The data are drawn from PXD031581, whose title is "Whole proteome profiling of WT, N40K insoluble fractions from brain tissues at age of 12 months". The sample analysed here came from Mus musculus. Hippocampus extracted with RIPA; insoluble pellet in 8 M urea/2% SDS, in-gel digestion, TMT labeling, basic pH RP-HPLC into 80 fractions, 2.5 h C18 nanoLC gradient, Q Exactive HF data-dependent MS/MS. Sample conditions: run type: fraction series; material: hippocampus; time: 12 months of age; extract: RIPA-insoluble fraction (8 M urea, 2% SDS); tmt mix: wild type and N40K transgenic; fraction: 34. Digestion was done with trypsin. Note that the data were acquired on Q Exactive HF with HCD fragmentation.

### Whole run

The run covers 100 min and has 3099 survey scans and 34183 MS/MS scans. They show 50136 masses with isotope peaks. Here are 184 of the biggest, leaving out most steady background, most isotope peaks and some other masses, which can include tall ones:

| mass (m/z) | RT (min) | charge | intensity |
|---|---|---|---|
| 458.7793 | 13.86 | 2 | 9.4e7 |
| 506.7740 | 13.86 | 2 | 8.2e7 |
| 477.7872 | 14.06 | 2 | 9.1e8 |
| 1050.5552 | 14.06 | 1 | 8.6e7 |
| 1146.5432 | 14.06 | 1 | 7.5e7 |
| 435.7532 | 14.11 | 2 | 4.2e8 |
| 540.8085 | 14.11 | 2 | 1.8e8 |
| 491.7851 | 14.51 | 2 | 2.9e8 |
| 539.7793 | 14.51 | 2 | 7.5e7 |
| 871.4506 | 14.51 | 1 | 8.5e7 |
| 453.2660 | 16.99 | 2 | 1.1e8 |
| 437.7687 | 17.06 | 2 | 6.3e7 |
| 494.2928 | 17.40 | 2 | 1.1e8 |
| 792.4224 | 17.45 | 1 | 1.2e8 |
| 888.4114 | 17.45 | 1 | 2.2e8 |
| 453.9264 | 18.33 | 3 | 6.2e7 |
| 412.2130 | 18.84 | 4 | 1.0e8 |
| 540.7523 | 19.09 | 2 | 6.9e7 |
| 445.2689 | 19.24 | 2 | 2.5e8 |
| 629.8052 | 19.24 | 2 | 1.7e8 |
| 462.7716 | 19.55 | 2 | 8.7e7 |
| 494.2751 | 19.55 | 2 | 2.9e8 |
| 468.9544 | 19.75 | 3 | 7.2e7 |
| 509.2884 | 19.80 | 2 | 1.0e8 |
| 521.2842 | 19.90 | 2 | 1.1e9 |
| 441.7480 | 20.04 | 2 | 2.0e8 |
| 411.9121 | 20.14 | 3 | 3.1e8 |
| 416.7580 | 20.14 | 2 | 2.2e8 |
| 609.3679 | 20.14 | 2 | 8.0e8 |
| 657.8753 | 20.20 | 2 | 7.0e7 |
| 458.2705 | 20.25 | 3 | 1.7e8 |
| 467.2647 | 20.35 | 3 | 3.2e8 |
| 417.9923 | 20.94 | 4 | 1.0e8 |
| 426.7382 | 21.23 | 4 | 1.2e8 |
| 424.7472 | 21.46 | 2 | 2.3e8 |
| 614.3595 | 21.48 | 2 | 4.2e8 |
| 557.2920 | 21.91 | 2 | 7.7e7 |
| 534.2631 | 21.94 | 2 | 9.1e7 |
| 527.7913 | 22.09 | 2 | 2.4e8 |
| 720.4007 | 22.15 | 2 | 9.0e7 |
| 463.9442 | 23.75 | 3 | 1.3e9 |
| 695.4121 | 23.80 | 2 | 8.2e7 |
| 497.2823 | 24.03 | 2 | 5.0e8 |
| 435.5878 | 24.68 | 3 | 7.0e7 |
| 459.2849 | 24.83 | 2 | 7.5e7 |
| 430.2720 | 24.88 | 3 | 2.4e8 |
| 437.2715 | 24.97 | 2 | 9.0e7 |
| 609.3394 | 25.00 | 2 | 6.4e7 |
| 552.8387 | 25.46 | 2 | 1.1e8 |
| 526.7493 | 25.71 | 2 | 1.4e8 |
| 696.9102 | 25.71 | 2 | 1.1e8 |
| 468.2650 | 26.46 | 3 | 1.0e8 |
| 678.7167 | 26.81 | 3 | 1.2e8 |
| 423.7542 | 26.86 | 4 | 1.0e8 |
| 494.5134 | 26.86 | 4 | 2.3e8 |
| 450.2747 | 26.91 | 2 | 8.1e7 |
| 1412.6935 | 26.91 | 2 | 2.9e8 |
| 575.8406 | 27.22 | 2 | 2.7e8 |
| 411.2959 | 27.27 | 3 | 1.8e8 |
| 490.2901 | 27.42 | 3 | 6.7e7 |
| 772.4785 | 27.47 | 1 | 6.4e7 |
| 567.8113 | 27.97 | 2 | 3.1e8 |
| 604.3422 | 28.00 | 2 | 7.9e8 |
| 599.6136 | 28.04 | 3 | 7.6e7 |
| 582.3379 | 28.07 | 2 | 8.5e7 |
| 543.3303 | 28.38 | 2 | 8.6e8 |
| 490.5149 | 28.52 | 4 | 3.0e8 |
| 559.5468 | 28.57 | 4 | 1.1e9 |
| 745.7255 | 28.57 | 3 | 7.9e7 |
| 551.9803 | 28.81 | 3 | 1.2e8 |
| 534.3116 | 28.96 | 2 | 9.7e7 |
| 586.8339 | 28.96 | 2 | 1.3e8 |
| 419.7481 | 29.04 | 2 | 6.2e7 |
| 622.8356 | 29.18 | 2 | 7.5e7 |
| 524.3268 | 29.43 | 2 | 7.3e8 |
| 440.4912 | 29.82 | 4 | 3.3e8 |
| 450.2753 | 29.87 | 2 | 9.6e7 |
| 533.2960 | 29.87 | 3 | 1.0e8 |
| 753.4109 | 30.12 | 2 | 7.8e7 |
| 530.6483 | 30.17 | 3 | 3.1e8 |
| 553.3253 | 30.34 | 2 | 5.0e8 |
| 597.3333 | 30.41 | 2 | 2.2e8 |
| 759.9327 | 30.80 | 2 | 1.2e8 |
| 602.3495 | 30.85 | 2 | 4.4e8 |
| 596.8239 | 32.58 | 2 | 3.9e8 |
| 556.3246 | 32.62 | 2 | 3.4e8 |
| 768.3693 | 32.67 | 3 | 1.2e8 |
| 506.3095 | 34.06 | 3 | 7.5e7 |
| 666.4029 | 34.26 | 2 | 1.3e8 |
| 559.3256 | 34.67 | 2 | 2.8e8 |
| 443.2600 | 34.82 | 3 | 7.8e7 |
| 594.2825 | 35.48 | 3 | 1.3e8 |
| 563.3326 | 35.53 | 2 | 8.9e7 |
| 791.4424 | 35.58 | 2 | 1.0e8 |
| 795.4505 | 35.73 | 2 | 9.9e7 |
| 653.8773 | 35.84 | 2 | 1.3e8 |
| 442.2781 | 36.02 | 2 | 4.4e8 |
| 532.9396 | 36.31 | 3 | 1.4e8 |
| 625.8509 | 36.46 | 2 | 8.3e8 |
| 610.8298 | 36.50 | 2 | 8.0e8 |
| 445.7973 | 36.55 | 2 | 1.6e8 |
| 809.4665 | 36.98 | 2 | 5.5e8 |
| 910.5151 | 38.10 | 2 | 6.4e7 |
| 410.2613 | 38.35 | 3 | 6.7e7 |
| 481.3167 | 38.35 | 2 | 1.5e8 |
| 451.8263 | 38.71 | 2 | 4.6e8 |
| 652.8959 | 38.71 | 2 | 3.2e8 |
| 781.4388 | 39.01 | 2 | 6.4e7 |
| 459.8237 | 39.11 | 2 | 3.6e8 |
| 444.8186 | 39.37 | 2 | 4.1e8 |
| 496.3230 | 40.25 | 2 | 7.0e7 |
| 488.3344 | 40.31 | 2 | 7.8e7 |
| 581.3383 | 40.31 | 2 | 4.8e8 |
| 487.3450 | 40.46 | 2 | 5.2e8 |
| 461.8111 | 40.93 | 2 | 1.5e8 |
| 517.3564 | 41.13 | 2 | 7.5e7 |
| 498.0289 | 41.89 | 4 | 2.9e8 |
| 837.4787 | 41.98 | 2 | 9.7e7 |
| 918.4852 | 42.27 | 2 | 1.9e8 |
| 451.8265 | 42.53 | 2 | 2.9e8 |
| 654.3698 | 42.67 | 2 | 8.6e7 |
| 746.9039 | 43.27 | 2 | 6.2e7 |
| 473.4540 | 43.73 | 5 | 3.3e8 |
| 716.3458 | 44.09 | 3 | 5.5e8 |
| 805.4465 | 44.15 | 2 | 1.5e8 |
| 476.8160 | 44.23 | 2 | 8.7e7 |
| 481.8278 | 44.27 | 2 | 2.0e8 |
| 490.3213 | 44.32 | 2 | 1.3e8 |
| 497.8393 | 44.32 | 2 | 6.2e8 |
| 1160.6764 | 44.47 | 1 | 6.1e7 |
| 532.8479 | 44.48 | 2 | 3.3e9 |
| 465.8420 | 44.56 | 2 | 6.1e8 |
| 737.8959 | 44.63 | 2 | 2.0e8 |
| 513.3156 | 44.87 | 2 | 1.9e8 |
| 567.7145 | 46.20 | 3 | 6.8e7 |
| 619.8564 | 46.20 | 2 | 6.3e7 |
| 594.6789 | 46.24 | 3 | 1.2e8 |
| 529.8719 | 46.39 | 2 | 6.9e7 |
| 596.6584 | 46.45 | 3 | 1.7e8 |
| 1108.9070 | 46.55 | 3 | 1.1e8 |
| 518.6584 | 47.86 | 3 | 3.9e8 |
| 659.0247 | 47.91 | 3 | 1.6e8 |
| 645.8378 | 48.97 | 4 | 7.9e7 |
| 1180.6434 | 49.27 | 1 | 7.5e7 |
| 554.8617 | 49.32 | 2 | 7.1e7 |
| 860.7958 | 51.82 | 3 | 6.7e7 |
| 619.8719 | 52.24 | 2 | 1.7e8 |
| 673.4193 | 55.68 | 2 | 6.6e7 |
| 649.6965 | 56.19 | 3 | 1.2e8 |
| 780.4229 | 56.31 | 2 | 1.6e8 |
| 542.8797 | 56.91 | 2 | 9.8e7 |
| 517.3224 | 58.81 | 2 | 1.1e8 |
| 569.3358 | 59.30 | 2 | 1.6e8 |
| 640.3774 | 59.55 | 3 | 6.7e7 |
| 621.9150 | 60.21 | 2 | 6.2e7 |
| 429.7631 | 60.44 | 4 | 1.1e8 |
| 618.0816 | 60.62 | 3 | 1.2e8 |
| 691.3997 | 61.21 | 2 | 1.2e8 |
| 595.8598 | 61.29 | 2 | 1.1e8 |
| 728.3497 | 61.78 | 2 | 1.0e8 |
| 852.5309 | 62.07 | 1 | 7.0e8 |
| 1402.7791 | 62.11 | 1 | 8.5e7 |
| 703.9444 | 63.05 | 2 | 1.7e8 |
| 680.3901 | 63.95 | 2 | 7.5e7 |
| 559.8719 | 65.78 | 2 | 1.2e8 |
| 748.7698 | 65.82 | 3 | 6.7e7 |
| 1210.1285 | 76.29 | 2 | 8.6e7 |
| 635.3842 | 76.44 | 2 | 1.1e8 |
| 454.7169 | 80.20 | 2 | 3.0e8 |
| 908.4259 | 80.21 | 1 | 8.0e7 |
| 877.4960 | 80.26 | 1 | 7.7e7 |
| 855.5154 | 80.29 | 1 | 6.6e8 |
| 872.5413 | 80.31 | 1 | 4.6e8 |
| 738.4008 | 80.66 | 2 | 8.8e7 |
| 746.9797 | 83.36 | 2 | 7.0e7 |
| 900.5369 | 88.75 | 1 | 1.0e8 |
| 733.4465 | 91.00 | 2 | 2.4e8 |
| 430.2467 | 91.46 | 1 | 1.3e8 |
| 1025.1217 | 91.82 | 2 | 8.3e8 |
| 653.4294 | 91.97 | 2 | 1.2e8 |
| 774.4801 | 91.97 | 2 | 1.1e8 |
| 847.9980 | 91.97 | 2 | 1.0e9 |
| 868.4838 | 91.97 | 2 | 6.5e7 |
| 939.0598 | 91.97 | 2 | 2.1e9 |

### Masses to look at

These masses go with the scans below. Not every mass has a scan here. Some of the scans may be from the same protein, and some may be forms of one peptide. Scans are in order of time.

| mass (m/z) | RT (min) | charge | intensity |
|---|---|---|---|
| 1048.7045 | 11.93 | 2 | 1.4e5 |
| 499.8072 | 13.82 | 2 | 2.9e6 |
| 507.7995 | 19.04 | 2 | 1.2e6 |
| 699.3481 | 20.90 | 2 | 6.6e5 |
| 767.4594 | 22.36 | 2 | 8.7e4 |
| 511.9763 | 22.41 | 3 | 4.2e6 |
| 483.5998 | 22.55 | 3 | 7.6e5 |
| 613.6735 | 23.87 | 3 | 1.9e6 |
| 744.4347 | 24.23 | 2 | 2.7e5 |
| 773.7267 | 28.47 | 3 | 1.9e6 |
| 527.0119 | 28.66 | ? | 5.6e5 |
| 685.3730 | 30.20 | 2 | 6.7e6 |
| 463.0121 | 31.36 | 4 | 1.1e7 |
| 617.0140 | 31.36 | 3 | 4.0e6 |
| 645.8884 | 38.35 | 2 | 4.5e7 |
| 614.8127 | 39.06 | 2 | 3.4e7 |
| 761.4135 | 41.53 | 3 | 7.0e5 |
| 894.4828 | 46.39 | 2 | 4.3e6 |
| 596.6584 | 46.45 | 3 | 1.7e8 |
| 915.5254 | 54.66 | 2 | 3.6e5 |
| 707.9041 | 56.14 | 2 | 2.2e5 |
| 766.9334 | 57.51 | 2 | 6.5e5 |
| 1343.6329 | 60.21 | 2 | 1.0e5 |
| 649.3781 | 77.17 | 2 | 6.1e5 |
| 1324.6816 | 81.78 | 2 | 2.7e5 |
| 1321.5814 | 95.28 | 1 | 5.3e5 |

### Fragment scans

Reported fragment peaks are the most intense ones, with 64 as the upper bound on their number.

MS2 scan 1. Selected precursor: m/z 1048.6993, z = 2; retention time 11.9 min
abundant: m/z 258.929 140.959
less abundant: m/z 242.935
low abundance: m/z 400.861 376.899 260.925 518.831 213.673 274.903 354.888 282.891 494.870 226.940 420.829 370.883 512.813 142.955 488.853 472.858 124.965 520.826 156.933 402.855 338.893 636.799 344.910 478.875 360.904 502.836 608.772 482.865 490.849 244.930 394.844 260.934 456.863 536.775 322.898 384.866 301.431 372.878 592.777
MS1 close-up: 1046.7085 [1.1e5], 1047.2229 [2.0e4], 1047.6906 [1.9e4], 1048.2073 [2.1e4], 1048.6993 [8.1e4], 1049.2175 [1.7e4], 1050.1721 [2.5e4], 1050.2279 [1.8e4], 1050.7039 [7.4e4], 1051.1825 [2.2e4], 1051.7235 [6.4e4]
Peak annotations: none
Candidates: no confident match

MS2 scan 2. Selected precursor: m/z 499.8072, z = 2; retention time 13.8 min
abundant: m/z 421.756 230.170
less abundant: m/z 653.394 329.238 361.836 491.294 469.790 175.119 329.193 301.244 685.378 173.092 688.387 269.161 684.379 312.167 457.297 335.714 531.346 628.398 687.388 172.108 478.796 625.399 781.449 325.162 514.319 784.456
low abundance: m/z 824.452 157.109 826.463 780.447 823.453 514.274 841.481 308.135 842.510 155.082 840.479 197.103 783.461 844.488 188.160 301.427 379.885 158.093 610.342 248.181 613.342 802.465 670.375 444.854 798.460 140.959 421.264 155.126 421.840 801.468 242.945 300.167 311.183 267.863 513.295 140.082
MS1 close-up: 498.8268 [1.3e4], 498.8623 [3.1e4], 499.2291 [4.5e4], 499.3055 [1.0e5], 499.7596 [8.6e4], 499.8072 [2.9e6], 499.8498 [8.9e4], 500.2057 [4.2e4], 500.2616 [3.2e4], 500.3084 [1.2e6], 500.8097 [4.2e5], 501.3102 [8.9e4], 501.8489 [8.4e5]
Peak annotations:
- 175.12: y_1 +R
- 329.19: y_3 +PG
- 670.38: y_6 +QGR
- 329.24: b_1 +(tmt)-V
- 457.30: b_2 +Q
- 514.32: b_3 +G
- 335.71: b_4++ +R
- 157.11: y_1-H2O
- 158.09: y_1-NH3
- 311.18: y_3-H2O
- 312.17: y_3-NH3
- 653.39: b_4-NH3
- 301.24: a_1
- 491.29: p-NH3++
- 230.17: whole tag
Candidates:
* (tmt)-VQGRPGR: 0.30

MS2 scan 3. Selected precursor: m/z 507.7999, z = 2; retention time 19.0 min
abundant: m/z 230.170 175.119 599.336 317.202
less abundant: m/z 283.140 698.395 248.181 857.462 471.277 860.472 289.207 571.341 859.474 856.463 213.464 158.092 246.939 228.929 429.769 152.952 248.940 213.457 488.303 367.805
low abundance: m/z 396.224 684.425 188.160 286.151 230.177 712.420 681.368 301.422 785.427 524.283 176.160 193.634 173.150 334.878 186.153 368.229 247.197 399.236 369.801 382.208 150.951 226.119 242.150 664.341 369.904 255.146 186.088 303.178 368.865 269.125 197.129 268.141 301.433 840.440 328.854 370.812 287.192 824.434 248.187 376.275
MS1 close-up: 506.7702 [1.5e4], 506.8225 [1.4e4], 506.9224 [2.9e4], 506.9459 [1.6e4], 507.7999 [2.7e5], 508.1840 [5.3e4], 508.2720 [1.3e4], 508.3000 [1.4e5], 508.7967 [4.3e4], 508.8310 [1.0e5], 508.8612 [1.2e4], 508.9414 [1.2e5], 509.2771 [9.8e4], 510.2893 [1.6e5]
Peak annotations: none
Candidates: unassigned

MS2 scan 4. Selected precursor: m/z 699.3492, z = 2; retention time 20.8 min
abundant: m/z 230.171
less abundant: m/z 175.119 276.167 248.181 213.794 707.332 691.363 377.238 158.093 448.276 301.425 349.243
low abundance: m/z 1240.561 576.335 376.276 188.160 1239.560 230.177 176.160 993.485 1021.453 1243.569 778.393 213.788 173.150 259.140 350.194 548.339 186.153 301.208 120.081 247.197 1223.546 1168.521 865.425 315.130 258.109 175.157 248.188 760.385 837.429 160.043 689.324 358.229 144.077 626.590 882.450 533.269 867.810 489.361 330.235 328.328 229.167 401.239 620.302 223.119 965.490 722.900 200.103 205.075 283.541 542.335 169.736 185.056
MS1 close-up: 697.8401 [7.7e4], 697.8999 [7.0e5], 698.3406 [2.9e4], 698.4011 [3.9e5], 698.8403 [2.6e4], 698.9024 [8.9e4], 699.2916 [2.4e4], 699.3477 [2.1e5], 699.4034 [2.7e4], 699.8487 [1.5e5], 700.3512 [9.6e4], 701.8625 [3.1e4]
Peak annotations:
- 175.12: y_1 +R
- 276.17: y_2 +T
- 533.27: y_4 +QE
- 620.30: y_5 +S
- 707.33: y_6 +S
- 1021.45: y_9 +AQD
- 377.24: b_1 +(tmt)-F
- 448.28: b_2 +A
- 576.34: b_3 +Q
- 691.36: b_4 +D
- 778.39: b_5 +S
- 865.43: b_6 +S
- 993.49: b_7 +Q
- 158.09: y_1-NH3
- 259.14: y_2-NH3
- 689.32: y_6-H2O
- 760.39: b_5-H2O
- 349.24: a_1
- 548.34: a_3
- 837.43: a_6
- 965.49: a_7
- 200.10: internal-AQ
- 258.11: internal-QE
- 315.13: internal-AQD
- 120.08: immonium F
- 230.17: whole tag
Candidates:
* (tmt)-FAQDSSQETR: 0.99

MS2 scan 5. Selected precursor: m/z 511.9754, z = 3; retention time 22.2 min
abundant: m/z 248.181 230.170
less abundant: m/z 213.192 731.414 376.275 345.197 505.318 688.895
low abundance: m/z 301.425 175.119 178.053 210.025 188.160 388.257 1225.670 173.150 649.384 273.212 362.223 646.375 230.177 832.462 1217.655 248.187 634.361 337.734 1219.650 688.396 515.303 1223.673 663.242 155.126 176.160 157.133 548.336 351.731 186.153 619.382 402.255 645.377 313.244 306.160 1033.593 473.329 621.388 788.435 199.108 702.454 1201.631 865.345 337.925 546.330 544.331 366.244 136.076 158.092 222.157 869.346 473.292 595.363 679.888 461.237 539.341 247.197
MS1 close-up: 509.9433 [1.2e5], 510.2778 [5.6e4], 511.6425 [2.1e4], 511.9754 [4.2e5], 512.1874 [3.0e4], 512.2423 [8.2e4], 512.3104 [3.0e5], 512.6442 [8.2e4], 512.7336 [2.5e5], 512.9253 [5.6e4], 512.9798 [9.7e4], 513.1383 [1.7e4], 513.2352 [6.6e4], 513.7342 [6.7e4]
Peak annotations:
- 376.28: y_1 +K(tmt)
- 505.32: y_2 +E
- 634.36: y_3 +E
- 731.41: y_4 +P
- 832.46: y_5 +T
- 595.36: y_6++ +K(tmt)
- 345.20: b_1 +(tmt)-D
- 702.45: b_2 +K(tmt)
- 351.73: b_2++
- 402.26: b_3++ +T
- 515.30: b_5++ +PE
- 230.17: whole tag
Candidates:
* (tmt)-DK(tmt)TPEEK(tmt): 0.99

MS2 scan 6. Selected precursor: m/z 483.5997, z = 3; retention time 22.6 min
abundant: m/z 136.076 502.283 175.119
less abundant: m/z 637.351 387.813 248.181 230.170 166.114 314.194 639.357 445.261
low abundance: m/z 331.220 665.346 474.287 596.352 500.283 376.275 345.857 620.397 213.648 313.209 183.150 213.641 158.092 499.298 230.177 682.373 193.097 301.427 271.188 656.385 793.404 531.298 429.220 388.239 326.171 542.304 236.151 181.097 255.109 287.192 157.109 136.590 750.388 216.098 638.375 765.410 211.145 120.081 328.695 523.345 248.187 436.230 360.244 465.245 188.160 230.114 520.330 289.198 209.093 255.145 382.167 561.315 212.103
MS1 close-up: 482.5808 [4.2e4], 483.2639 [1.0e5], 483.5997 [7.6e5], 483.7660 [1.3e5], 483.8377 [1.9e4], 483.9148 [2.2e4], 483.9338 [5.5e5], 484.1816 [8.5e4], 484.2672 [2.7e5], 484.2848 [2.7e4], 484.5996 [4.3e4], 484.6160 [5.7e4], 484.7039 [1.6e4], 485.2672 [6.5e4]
Peak annotations:
- 175.12: y_1 +R
- 331.22: y_2 +R
- 166.11: y_2++
- 656.39: y_5 +PLD
- 328.70: y_5++
- 287.19: b_1 +(tmt)-G
- 388.24: b_2 +T
- 445.26: b_3 +G
- 502.28: b_4 +G
- 665.35: b_5 +Y
- 793.40: b_6 +Q
- 157.11: y_1-H2O
- 158.09: y_1-NH3
- 313.21: y_2-H2O
- 314.19: y_2-NH3
- 429.22: y_3-NH3
- 542.30: y_4-NH3
- 638.38: y_5-H2O
- 639.36: y_5-NH3
- 360.24: a_2
- 474.29: a_4
- 637.35: a_5
- 765.41: a_6
- 183.15: internal-PL-CO
- 211.15: internal-PL
- 216.10: internal-TGG
- 326.17: internal-PLD
- 136.08: immonium Y
- 230.17: whole tag
Candidates:
* (tmt)-GTGGYQPLDRR: 0.99

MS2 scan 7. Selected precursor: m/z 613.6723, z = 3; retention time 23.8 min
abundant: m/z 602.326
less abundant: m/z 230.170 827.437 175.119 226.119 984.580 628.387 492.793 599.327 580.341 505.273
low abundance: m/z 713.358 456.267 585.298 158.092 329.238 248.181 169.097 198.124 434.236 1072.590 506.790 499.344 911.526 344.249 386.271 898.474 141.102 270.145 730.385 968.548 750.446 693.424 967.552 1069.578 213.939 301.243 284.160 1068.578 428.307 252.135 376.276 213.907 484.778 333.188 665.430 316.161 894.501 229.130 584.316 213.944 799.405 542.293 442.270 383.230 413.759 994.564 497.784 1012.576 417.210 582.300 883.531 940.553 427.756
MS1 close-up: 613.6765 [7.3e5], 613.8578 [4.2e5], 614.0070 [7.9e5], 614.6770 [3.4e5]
Peak annotations:
- 175.12: y_1 +R
- 333.19: y_3 +SA
- 434.24: y_4 +T
- 505.27: y_5 +A
- 602.33: y_6 +P
- 730.39: y_7 +Q
- 827.44: y_8 +P
- 386.27: b_1 +(tmt)-R
- 427.76: b_7++
- 911.53: b_8 +G
- 456.27: b_8++
- 1012.58: b_9 +T
- 506.79: b_9++
- 158.09: y_1-NH3
- 229.13: y_2-NH3
- 316.16: y_3-NH3
- 417.21: y_4-NH3
- 584.32: y_6-H2O
- 585.30: y_6-NH3
- 713.36: y_7-NH3
- 580.34: b_4-NH3
- 693.42: b_5-NH3
- 750.45: b_6-NH3
- 894.50: b_8-NH3
- 994.56: b_9-H2O
- 497.78: b_9-H2O++
- 883.53: a_8
- 984.58: a_9
- 141.10: internal-PA-CO
- 169.10: internal-PA
- 198.12: internal-PQ-CO
- 226.12: internal-PQ
- 252.14: internal-PAT-H2O
- 270.15: internal-PAT
- 230.17: whole tag
Candidates:
* (tmt)-RGPGLGSGTPQPATSAR: 0.99

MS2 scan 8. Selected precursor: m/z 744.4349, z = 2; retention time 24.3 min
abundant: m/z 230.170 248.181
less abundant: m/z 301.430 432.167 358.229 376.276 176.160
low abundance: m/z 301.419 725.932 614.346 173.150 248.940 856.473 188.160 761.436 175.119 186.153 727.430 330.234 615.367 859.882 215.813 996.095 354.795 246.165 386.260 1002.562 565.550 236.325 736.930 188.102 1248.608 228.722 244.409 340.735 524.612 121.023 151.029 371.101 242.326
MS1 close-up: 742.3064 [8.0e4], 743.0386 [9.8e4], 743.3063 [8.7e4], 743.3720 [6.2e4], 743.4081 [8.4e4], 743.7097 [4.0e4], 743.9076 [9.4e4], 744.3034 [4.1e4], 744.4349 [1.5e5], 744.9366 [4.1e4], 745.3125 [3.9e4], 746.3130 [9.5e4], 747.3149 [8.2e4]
Peak annotations:
- 376.28: y_1 +K(tmt)
- 761.44: y_4 +EQQ
- 358.23: b_1 +(tmt)-Q
- 614.35: b_3 +QQ
- 727.43: b_4 +L
- 856.47: b_5 +E
- 615.37: y_3-NH3
- 330.23: a_1
- 230.17: whole tag
Candidates:
* (tmt)-QQQLEQQK(tmt): 0.99

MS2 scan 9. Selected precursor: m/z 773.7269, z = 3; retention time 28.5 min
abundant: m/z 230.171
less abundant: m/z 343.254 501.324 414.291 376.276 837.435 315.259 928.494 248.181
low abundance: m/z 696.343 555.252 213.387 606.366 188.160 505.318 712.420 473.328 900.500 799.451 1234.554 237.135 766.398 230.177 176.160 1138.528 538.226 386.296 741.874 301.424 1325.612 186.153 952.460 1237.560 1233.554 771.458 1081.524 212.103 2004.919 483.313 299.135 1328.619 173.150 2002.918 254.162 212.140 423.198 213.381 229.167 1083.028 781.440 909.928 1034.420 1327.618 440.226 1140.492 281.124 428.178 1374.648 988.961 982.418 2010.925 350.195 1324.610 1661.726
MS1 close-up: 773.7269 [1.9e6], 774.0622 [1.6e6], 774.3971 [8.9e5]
Peak annotations:
- 376.28: y_1 +K(tmt)
- 505.32: y_2 +E
- 606.37: y_3 +T
- 766.40: y_4 +C(cam)
- 837.44: y_5 +A
- 952.46: y_6 +D
- 1138.53: y_8 +GE
- 696.34: y_10++ +PR
- 909.93: y_14++
- 988.96: y_16++ +AS
- 343.25: b_1 +(tmt)-L
- 414.29: b_2 +A
- 501.32: b_3 +S
- 712.42: b_5 +PN
- 799.45: b_6 +S
- 928.49: b_7 +E
- 741.87: b_12++
- 1374.65: y_10-NH3
- 483.31: b_3-H2O
- 781.44: b_6-H2O
- 315.26: a_1
- 386.30: a_2
- 473.33: a_3
- 771.46: a_6
- 900.50: a_7
- 212.10: internal-PN
- 254.16: internal-PR
- 281.12: internal-SPN-H2O
- 299.14: internal-SPN
- 428.18: internal-PNSE
- 440.23: internal-EPRG
- 555.25: internal-PRGED
- 230.17: whole tag
Candidates:
* (tmt)-LASPNSEPRGEDAC(cam)TEK(tmt): 0.99

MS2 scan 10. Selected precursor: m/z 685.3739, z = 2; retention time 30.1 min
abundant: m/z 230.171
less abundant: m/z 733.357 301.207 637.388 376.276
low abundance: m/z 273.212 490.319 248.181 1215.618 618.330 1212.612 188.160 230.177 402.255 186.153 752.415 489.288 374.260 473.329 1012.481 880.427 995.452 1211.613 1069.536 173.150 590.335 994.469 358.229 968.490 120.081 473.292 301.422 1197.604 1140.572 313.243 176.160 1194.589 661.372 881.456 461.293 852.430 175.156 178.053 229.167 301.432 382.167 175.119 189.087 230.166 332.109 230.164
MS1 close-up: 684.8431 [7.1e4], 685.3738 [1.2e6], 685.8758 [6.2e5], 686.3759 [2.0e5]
Peak annotations:
- 376.28: y_1 +K(tmt)
- 490.32: y_2 +N
- 637.39: y_3 +F
- 752.42: y_4 +D
- 881.46: y_5 +E
- 968.49: y_6 +S
- 1069.54: y_7 +T
- 301.21: b_1 +(tmt)-A
- 402.26: b_2 +T
- 489.29: b_3 +S
- 618.33: b_4 +E
- 733.36: b_5 +D
- 880.43: b_6 +F
- 994.47: b_7 +N
- 473.29: y_2-NH3
- 273.21: a_1
- 374.26: a_2
- 461.29: a_3
- 590.34: a_4
- 852.43: a_6
- 189.09: internal-TS
- 332.11: internal-SED
- 120.08: immonium F
- 230.17: whole tag
Candidates:
* (tmt)-ATSEDFNK(tmt): 0.99

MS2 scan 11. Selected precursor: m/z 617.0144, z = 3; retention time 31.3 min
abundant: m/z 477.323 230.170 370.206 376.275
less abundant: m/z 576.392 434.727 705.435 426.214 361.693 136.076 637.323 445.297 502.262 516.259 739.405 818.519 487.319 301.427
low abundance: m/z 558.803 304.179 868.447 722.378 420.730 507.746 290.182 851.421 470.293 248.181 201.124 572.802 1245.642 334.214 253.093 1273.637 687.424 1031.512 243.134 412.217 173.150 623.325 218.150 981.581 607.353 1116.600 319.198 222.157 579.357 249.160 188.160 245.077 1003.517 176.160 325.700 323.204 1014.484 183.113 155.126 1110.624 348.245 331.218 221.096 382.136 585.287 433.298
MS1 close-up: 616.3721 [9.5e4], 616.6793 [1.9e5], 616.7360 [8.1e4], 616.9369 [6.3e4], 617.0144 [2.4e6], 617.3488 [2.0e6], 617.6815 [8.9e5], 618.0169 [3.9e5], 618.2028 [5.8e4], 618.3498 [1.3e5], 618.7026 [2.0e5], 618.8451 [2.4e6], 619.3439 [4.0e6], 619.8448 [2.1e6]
Peak annotations:
- 376.28: y_1 +K(tmt)
- 477.32: y_2 +T
- 576.39: y_3 +V
- 705.44: y_4 +E
- 818.52: y_5 +L
- 981.58: y_6 +Y
- 1110.62: y_7 +E
- 331.22: b_1 +(tmt)-T
- 487.32: b_2 +R
- 739.41: b_4 +HD
- 370.21: b_4++
- 868.45: b_5 +E
- 434.73: b_5++
- 1031.51: b_6 +Y
- 516.26: b_6++
- 572.80: b_7++ +L
- 1273.64: b_8 +E
- 637.32: b_8++
- 687.42: y_4-H2O
- 470.29: b_2-NH3
- 607.35: b_3-NH3
- 304.18: b_3-NH3++
- 722.38: b_4-NH3
- 361.69: b_4-NH3++
- 851.42: b_5-NH3
- 426.21: b_5-NH3++
- 1014.48: b_6-NH3
- 507.75: b_6-NH3++
- 1003.52: a_6
- 1245.64: a_8
- 183.11: internal-VT-H2O
- 201.12: internal-VT
- 243.13: internal-LE
- 245.08: internal-DE
- 253.09: internal-HD
- 382.14: internal-HDE
- 136.08: immonium Y
- 230.17: whole tag
Candidates:
* (tmt)-TRHDEYLEVTK(tmt): 0.99

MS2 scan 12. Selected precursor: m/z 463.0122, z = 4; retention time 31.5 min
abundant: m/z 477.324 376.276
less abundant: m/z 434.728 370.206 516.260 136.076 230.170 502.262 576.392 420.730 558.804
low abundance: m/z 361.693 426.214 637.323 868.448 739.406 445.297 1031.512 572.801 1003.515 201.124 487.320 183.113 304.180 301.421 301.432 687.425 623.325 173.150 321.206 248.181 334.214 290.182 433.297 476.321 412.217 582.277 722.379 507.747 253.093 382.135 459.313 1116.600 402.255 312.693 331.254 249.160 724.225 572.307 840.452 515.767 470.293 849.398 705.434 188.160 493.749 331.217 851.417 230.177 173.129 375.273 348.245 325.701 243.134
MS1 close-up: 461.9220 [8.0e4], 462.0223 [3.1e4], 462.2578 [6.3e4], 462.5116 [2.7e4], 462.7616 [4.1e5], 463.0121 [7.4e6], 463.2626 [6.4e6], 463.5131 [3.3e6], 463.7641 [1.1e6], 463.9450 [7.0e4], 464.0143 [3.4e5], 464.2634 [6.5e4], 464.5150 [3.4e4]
Same neutral mass as scan 11, in a different charge state and at about the same time. Shared peaks include that scan's b_6, b_6++, b_7++, b_8++, y_1, y_2, y_3 and y_4.
Peak annotations:
- 376.28: y_1 +K(tmt)
- 477.32: y_2 +T
- 576.39: y_3 +V
- 705.43: y_4 +E
- 331.22: b_1 +(tmt)-T
- 487.32: b_2 +R
- 312.69: b_3++ +H
- 739.41: b_4 +D
- 370.21: b_4++
- 868.45: b_5 +E
- 434.73: b_5++
- 1031.51: b_6 +Y
- 516.26: b_6++
- 572.80: b_7++ +L
- 637.32: b_8++ +E
- 459.31: y_2-H2O
- 687.43: y_4-H2O
- 470.29: b_2-NH3
- 304.18: b_3-NH3++
- 722.38: b_4-NH3
- 361.69: b_4-NH3++
- 851.42: b_5-NH3
- 426.21: b_5-NH3++
- 507.75: b_6-NH3++
- 840.45: a_5
- 1003.52: a_6
- 173.13: internal-VT-CO
- 183.11: internal-VT-H2O
- 201.12: internal-VT
- 243.13: internal-LE
- 253.09: internal-HD
- 382.14: internal-HDE
- 136.08: immonium Y
- 230.17: whole tag
Candidates:
* (tmt)-TRHDEYLEVTK(tmt): 0.99

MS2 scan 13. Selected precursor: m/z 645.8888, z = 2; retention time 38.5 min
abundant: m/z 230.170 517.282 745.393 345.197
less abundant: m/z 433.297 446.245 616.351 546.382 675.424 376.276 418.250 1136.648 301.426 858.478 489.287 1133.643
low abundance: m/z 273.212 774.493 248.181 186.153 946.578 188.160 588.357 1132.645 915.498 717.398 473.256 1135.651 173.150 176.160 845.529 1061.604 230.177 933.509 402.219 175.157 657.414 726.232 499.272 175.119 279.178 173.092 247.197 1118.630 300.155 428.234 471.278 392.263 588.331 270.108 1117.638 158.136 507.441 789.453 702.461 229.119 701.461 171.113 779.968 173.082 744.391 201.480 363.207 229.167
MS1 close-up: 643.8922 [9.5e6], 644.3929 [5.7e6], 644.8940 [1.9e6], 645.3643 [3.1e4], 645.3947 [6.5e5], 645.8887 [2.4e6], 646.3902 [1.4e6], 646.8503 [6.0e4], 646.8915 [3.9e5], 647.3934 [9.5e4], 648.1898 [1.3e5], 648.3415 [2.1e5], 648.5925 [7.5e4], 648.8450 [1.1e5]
Peak annotations:
- 376.28: y_1 +K(tmt)
- 433.30: y_2 +G
- 546.38: y_3 +L
- 675.42: y_4 +E
- 774.49: y_5 +V
- 845.53: y_6 +A
- 946.58: y_7 +T
- 345.20: b_1 +(tmt)-D
- 446.25: b_2 +T
- 517.28: b_3 +A
- 616.35: b_4 +V
- 745.39: b_5 +E
- 858.48: b_6 +L
- 915.50: b_7 +G
- 657.41: y_4-H2O
- 428.23: b_2-H2O
- 499.27: b_3-H2O
- 418.25: a_2
- 489.29: a_3
- 588.36: a_4
- 717.40: a_5
- 171.11: internal-AV
- 173.09: internal-TA
- 229.12: internal-VE
- 300.16: internal-AVE
- 230.17: whole tag
Candidates:
* (tmt)-DTAVELGK(tmt): 0.99

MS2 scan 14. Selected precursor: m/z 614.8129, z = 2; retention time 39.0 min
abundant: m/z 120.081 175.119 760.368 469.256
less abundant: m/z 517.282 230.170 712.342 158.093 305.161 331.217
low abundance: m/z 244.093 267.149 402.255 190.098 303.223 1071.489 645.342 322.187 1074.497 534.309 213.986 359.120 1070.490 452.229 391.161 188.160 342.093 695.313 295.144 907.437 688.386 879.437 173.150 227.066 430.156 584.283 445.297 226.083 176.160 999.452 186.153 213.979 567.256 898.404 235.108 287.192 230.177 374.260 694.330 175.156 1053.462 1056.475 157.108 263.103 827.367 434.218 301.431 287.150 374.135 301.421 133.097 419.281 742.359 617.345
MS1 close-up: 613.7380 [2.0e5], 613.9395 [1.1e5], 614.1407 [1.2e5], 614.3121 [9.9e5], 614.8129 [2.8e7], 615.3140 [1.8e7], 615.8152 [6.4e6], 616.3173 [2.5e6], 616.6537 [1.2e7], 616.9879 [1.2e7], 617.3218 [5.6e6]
Peak annotations:
- 175.12: y_1 +R
- 322.19: y_2 +F
- 469.26: y_3 +F
- 584.28: y_4 +D
- 712.34: y_5 +Q
- 827.37: y_6 +D
- 898.40: y_7 +A
- 331.22: b_1 +(tmt)-T
- 402.26: b_2 +A
- 517.28: b_3 +D
- 645.34: b_4 +Q
- 760.37: b_5 +D
- 907.44: b_6 +F
- 157.11: y_1-H2O
- 158.09: y_1-NH3
- 305.16: y_2-NH3
- 452.23: y_3-NH3
- 567.26: y_4-NH3
- 694.33: y_5-H2O
- 695.31: y_5-NH3
- 742.36: b_5-H2O
- 303.22: a_1
- 374.26: a_2
- 617.35: a_4
- 879.44: a_6
- 235.11: internal-DF-CO
- 244.09: internal-DQ
- 263.10: internal-DF
- 267.15: internal-FF-CO
- 295.14: internal-FF
- 359.12: internal-DQD
- 391.16: internal-QDF
- 430.16: internal-ADQD
- 120.08: immonium F
- 230.17: whole tag
Candidates:
* (tmt)-TADQDFFR: 0.99

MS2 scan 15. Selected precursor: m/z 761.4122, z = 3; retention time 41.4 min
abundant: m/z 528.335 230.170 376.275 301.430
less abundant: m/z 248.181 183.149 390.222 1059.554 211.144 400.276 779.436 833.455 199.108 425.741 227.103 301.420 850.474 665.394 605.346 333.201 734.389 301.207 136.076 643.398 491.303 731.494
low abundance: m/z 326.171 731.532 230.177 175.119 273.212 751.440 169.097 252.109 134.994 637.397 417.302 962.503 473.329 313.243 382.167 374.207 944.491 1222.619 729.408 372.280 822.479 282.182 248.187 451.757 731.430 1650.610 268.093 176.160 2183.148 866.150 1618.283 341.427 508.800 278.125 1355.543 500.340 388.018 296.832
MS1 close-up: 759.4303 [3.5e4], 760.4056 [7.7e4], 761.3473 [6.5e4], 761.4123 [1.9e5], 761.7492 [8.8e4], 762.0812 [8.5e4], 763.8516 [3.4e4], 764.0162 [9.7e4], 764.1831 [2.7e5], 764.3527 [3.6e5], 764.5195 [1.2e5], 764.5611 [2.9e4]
Peak annotations:
- 376.28: y_1 +K(tmt)
- 491.30: y_2 +D
- 605.35: y_3 +N
- 734.39: y_4 +E
- 833.46: y_5 +V
- 962.50: y_6 +E
- 1059.55: y_7 +P
- 1222.62: y_8 +Y
- 301.21: b_1 +(tmt)-A
- 400.28: b_2 +V
- 528.34: b_3 +Q
- 665.39: b_4 +H
- 333.20: b_4++
- 779.44: b_5 +N
- 390.22: b_5++
- 850.47: b_6 +A
- 425.74: b_6++
- 944.49: y_6-H2O
- 273.21: a_1
- 372.28: a_2
- 500.34: a_3
- 637.40: a_4
- 751.44: a_5
- 822.48: a_6
- 169.10: internal-AP
- 183.15: internal-PL-CO
- 199.11: internal-PE-CO
- 211.14: internal-PL
- 227.10: internal-PE
- 252.11: internal-HN
- 282.18: internal-APL
- 326.17: internal-PEV
- 374.21: internal-PLY
- 136.08: immonium Y
- 230.17: whole tag
Candidates:
* (tmt)-AVQHNAPLYPEVENDK(tmt): 0.99

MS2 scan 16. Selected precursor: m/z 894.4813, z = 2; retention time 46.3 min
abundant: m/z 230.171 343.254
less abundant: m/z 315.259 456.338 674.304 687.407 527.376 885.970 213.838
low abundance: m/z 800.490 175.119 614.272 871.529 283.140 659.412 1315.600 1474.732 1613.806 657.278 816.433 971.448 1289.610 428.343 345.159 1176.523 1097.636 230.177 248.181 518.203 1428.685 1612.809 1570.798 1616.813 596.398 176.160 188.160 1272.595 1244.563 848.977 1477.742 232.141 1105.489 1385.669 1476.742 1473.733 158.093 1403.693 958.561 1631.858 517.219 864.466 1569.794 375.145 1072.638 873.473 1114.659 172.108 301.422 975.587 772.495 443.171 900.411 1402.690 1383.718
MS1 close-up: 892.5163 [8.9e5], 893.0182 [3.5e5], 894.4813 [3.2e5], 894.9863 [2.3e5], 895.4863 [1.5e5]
Peak annotations:
- 175.12: y_1 +R
- 232.14: y_2 +G
- 674.30: y_6
- 343.25: b_1 +(tmt)-L
- 456.34: b_2 +L
- 527.38: b_3 +A
- 687.41: b_4 +C(cam)
- 800.49: b_5 +I
- 871.53: b_6 +A
- 958.56: b_7 +S
- 1114.66: b_8 +R
- 158.09: y_1-NH3
- 375.15: y_3-NH3
- 657.28: y_6-NH3
- 900.41: y_8-NH3
- 971.45: y_9-NH3
- 1244.56: y_11-NH3
- 1315.60: y_12-NH3
- 1428.69: y_13-NH3
- 1097.64: b_8-NH3
- 315.26: a_1
- 428.34: a_2
- 659.41: a_4
- 772.50: a_5
- 885.97: p-NH3++
- 283.14: internal-PGQ
- 345.16: internal-LAC(cam)
- 443.17: internal-PGQC(cam)
- 230.17: whole tag
Candidates:
* (tmt)-LLAC(cam)IASRPGQC(cam)GR: 0.99

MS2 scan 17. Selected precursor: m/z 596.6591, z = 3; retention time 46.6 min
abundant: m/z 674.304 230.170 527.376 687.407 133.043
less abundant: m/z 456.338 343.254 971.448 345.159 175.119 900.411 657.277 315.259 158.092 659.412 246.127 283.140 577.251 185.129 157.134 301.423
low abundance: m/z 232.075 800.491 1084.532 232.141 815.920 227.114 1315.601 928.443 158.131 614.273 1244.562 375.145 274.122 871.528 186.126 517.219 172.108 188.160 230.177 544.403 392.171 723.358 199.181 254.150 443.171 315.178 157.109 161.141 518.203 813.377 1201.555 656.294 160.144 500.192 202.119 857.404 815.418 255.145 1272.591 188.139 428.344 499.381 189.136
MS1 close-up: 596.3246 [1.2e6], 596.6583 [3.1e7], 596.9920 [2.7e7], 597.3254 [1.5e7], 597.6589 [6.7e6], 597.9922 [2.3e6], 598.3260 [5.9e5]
Same neutral mass as scan 16, in a different charge state and at about the same time. Recurring here: scan 16's b_2, b_3, b_4, b_5, b_6, y_1, y_2 and y_6.
Peak annotations:
- 175.12: y_1 +R
- 232.14: y_2 +G
- 392.17: y_3 +C(cam)
- 577.25: y_5 +GQ
- 674.30: y_6 +P
- 723.36: y_13++
- 343.25: b_1 +(tmt)-L
- 456.34: b_2 +L
- 527.38: b_3 +A
- 687.41: b_4 +C(cam)
- 800.49: b_5 +I
- 871.53: b_6 +A
- 157.11: y_1-H2O
- 158.09: y_1-NH3
- 375.15: y_3-NH3
- 657.28: y_6-NH3
- 813.38: y_7-NH3
- 900.41: y_8-NH3
- 971.45: y_9-NH3
- 1084.53: y_10-NH3
- 1244.56: y_11-NH3
- 1315.60: y_12-NH3
- 315.26: a_1
- 428.34: a_2
- 499.38: a_3
- 659.41: a_4
- 157.13: internal-LA-CO
- 185.13: internal-LA
- 232.08: internal-AC(cam)
- 246.13: internal-C(cam)I-CO
- 274.12: internal-C(cam)I
- 283.14: internal-PGQ
- 315.18: internal-ASR
- 345.16: internal-LAC(cam)
- 443.17: internal-PGQC(cam)
- 500.19: internal-PGQC(cam)G
- 133.04: immonium C(cam)
- 230.17: whole tag
Candidates:
* (tmt)-LLAC(cam)IASRPGQC(cam)GR: 0.99

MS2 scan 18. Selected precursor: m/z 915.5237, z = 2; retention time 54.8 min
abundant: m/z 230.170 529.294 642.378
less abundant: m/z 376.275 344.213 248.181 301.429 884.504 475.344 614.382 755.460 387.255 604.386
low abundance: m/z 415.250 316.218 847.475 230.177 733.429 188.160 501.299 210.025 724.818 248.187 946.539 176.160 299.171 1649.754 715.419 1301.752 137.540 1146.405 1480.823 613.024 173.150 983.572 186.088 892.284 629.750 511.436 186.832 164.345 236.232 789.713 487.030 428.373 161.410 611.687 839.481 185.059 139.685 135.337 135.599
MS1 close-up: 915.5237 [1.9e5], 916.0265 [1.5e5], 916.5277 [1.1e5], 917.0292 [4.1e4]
Peak annotations:
- 376.28: y_1 +K(tmt)
- 475.34: y_2 +V
- 604.39: y_3 +E
- 733.43: y_4 +E
- 847.48: y_5 +N
- 946.54: y_6 +V
- 1301.75: y_9 +LIE
- 344.21: b_1 +(tmt)-N
- 415.25: b_2 +A
- 529.29: b_3 +N
- 642.38: b_4 +L
- 755.46: b_5 +I
- 884.50: b_6 +E
- 983.57: b_7 +V
- 715.42: y_4-H2O
- 316.22: a_1
- 387.26: a_2
- 501.30: a_3
- 614.38: a_4
- 186.09: internal-AN
- 299.17: internal-ANL
- 230.17: whole tag
Candidates:
* (tmt)-NANLIEVNEEVK(tmt): 0.99

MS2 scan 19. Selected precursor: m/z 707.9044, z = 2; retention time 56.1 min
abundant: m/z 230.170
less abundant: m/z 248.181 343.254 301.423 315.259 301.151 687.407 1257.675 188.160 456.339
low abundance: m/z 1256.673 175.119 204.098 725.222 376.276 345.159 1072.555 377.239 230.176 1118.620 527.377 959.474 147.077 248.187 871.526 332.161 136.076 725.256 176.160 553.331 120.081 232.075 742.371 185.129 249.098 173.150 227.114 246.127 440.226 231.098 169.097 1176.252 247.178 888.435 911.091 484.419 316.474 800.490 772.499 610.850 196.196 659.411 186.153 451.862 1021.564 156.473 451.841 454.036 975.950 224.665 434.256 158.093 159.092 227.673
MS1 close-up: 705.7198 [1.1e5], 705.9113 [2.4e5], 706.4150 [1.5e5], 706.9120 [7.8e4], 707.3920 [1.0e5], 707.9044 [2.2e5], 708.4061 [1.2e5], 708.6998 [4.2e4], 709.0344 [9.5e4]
Against scan 16, the neutral mass is about 373.15 Da lighter. Shared peaks include scan 16's b_1, b_2, b_3, b_4, b_5 and b_6. Moved by the same mass: scan 16's y_6 to 301.15 (y_3 here).
Peak annotations:
- 147.08: y_1 +Q
- 204.10: y_2 +G
- 301.15: y_3 +P
- 888.44: y_8
- 959.47: y_9 +A
- 1072.56: y_10 +L
- 343.25: b_1 +(tmt)-L
- 456.34: b_2 +L
- 527.38: b_3 +A
- 687.41: b_4 +C(cam)
- 800.49: b_5 +I
- 871.53: b_6 +A
- 440.23: y_4-NH3
- 315.26: a_1
- 659.41: a_4
- 772.50: a_5
- 345.16: internal-LAC(cam)
- 230.17: whole tag
Candidates:
* (tmt)-LLAC(cam)IASRPGQ: 0.99

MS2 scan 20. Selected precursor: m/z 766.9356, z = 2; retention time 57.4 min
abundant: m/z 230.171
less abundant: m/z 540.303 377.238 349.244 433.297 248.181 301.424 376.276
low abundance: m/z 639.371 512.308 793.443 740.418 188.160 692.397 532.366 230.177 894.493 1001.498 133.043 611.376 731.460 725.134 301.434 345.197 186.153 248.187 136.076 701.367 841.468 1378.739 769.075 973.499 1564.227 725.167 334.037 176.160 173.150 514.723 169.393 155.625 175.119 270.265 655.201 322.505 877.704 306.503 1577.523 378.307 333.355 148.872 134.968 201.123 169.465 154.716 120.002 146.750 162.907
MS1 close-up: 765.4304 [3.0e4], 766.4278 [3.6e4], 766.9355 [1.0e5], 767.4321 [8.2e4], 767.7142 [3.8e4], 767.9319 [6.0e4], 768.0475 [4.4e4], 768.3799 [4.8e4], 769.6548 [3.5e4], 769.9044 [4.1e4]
Peak annotations:
- 376.28: y_1 +K(tmt)
- 433.30: y_2 +G
- 532.37: y_3 +V
- 692.40: y_4 +C(cam)
- 793.44: y_5 +T
- 894.49: y_6 +T
- 377.24: b_1 +(tmt)-F
- 540.30: b_2 +Y
- 639.37: b_3 +V
- 740.42: b_4 +T
- 841.47: b_5 +T
- 1001.50: b_6 +C(cam)
- 349.24: a_1
- 512.31: a_2
- 611.38: a_3
- 973.50: a_6
- 201.12: internal-VT
- 133.04: immonium C(cam)
- 136.08: immonium Y
- 230.17: whole tag
Candidates:
* (tmt)-FYVTTC(cam)VGK(tmt): 0.99

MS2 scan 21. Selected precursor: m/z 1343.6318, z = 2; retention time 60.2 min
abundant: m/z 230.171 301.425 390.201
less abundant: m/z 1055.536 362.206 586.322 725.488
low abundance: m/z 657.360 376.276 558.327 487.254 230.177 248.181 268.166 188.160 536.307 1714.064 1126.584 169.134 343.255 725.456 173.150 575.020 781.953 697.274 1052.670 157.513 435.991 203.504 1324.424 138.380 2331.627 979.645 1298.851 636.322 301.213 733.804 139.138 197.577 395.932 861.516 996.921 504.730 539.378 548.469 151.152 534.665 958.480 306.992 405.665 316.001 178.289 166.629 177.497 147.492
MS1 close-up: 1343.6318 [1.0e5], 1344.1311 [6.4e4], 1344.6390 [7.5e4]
Peak annotations:
- 376.28: y_1 +K(tmt)
- 536.31: y_2 +C(cam)
- 958.48: y_6
- 1055.54: y_7 +P
- 1126.58: y_8 +A
- 390.20: b_1 +(tmt)-C(cam)
- 487.25: b_2 +P
- 586.32: b_3 +V
- 657.36: b_4 +A
- 362.21: a_1
- 558.33: a_3
- 268.17: internal-PVA
- 230.17: whole tag
Candidates:
* (tmt)-C(cam)PVAMEEADDNVAPSSTFC(cam)K(tmt): 0.90

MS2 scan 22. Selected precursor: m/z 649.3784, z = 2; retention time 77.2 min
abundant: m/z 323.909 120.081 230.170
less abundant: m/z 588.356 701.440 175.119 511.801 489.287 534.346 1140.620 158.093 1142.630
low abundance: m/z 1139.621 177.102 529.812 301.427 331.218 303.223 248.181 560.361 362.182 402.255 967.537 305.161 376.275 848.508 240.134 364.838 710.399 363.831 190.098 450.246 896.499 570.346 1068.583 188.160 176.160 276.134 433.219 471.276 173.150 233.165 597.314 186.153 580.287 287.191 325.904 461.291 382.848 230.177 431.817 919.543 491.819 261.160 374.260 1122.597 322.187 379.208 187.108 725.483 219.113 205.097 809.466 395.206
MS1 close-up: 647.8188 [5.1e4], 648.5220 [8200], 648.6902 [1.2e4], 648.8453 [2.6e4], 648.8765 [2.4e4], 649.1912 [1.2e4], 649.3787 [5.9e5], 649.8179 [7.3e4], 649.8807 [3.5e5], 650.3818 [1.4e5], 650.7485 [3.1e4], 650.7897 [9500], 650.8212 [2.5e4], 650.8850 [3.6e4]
Peak annotations:
- 175.12: y_1 +R
- 322.19: y_2 +F
- 379.21: y_3 +G
- 450.25: y_4 +A
- 597.31: y_5 +F
- 710.40: y_6 +L
- 809.47: y_7 +V
- 896.50: y_8 +S
- 967.54: y_9 +A
- 331.22: b_1 +(tmt)-T
- 402.26: b_2 +A
- 489.29: b_3 +S
- 588.36: b_4 +V
- 701.44: b_5 +L
- 848.51: b_6 +F
- 919.54: b_7 +A
- 158.09: y_1-NH3
- 305.16: y_2-NH3
- 362.18: y_3-NH3
- 433.22: y_4-NH3
- 580.29: y_5-NH3
- 471.28: b_3-H2O
- 570.35: b_4-H2O
- 303.22: a_1
- 374.26: a_2
- 461.29: a_3
- 560.36: a_4
- 177.10: internal-GF-CO
- 187.11: internal-SV
- 205.10: internal-GF
- 219.11: internal-FA
- 233.17: internal-LF-CO
- 261.16: internal-LF
- 276.13: internal-FAG
- 120.08: immonium F
- 230.17: whole tag
Candidates:
* (tmt)-TASVLFAGFR: 0.99

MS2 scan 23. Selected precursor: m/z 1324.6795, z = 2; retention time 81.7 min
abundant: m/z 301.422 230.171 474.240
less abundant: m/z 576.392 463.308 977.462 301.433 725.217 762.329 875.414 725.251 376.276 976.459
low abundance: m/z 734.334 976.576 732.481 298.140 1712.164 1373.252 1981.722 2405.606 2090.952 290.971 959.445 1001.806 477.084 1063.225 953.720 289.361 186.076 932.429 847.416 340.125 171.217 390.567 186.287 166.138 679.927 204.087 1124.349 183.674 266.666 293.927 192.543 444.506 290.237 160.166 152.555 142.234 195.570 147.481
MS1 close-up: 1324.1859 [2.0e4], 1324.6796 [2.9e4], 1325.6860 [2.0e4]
Peak annotations:
- 376.28: y_1 +K(tmt)
- 463.31: y_2 +S
- 576.39: y_3 +I
- 732.48: y_5 +GV
- 474.24: b_2 +(tmt)-ED
- 762.33: b_4 +QC(cam)
- 875.41: b_5 +L
- 976.46: b_6 +T
- 734.33: a_4
- 847.42: a_5
- 298.14: internal-PEA
- 230.17: whole tag
- 977.46: b_6 isotope
Candidates:
* (tmt)-EDQC(cam)LTPEAWNVDQGVISK(tmt) as its M+1 isotope: 0.85

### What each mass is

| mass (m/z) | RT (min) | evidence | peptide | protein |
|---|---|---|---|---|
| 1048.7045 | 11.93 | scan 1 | unlabelled | - |
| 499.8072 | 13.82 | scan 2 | (tmt)-VQGRPGR (only a guess) | Map1a, if the peptide is right |
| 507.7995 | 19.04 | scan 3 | unlabelled | - |
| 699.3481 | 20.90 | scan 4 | (tmt)-FAQDSSQETR | Togaram1 |
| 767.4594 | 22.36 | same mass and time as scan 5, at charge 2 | (tmt)-DK(tmt)TPEEK(tmt) | Map1a |
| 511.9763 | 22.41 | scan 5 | (tmt)-DK(tmt)TPEEK(tmt) | Map1a |
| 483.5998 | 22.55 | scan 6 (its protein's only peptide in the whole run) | (tmt)-GTGGYQPLDRR | Pcnx3 (rests on one peptide) |
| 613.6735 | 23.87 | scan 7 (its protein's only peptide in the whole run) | (tmt)-RGPGLGSGTPQPATSAR | Prr18 (rests on one peptide) |
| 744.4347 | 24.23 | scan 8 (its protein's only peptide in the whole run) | (tmt)-QQQLEQQK(tmt) | Slc22a6 (rests on one peptide) |
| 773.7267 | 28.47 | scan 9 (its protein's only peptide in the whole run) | (tmt)-LASPNSEPRGEDAC(cam)TEK(tmt) | Rgs20 (rests on one peptide) |
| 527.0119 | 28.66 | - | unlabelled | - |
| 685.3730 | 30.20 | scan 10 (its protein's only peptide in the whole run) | (tmt)-ATSEDFNK(tmt) | Elmo1 (rests on one peptide) |
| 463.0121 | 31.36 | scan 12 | (tmt)-TRHDEYLEVTK(tmt) | Map1a |
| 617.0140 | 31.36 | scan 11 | (tmt)-TRHDEYLEVTK(tmt) | Map1a |
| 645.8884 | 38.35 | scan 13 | (tmt)-DTAVELGK(tmt) | Map1a |
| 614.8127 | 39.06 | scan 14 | (tmt)-TADQDFFR | Map1a |
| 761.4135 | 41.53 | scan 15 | (tmt)-AVQHNAPLYPEVENDK(tmt) | Togaram1 |
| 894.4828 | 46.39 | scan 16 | (tmt)-LLAC(cam)IASRPGQC(cam)GR | Rps8 |
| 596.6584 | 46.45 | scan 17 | (tmt)-LLAC(cam)IASRPGQC(cam)GR | Rps8 |
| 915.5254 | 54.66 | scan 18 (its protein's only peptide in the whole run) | (tmt)-NANLIEVNEEVK(tmt) | Ccz1 (rests on one peptide) |
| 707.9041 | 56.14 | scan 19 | (tmt)-LLAC(cam)IASRPGQ | Rps8 |
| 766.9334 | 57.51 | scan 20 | (tmt)-FYVTTC(cam)VGK(tmt) | Wdr36 |
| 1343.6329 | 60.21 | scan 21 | (tmt)-C(cam)PVAMEEADDNVAPSSTFC(cam)K(tmt) | Arrb1 |
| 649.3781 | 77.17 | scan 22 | (tmt)-TASVLFAGFR | Wdr36 |
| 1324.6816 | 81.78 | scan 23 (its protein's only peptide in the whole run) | (tmt)-EDQC(cam)LTPEAWNVDQGVISK(tmt) as its M+1 isotope | Strn (rests on one peptide) |
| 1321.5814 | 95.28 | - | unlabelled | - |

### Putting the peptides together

- Scans 4 and 15: 2 peptides of TOG array regulator of axonemal microtubules protein 1 (Togaram1, Q6A070). These scans cover residues 1155-1170 and 1432-1441 of its 1776 residues.
- Scans 5, 11, 12, 13 and 14: 4 peptides of Microtubule-associated protein 1A (Map1a, Q9QYR6). These scans cover residues 1404-1411, 1470-1476, 2186-2196 and 2679-2686 of its 2776 residues. Scan 2 may belong here too.
- Scans 16, 17 and 19: 2 peptides of Small ribosomal subunit protein eS8 (Rps8, P62242). These scans cover residues 171-184 of its 208 residues.
- Scans 20 and 22: 2 peptides of WD repeat domain 36 (Wdr36, Q3TAQ9). These scans cover residues 12-21 and 43-51 of its 899 residues.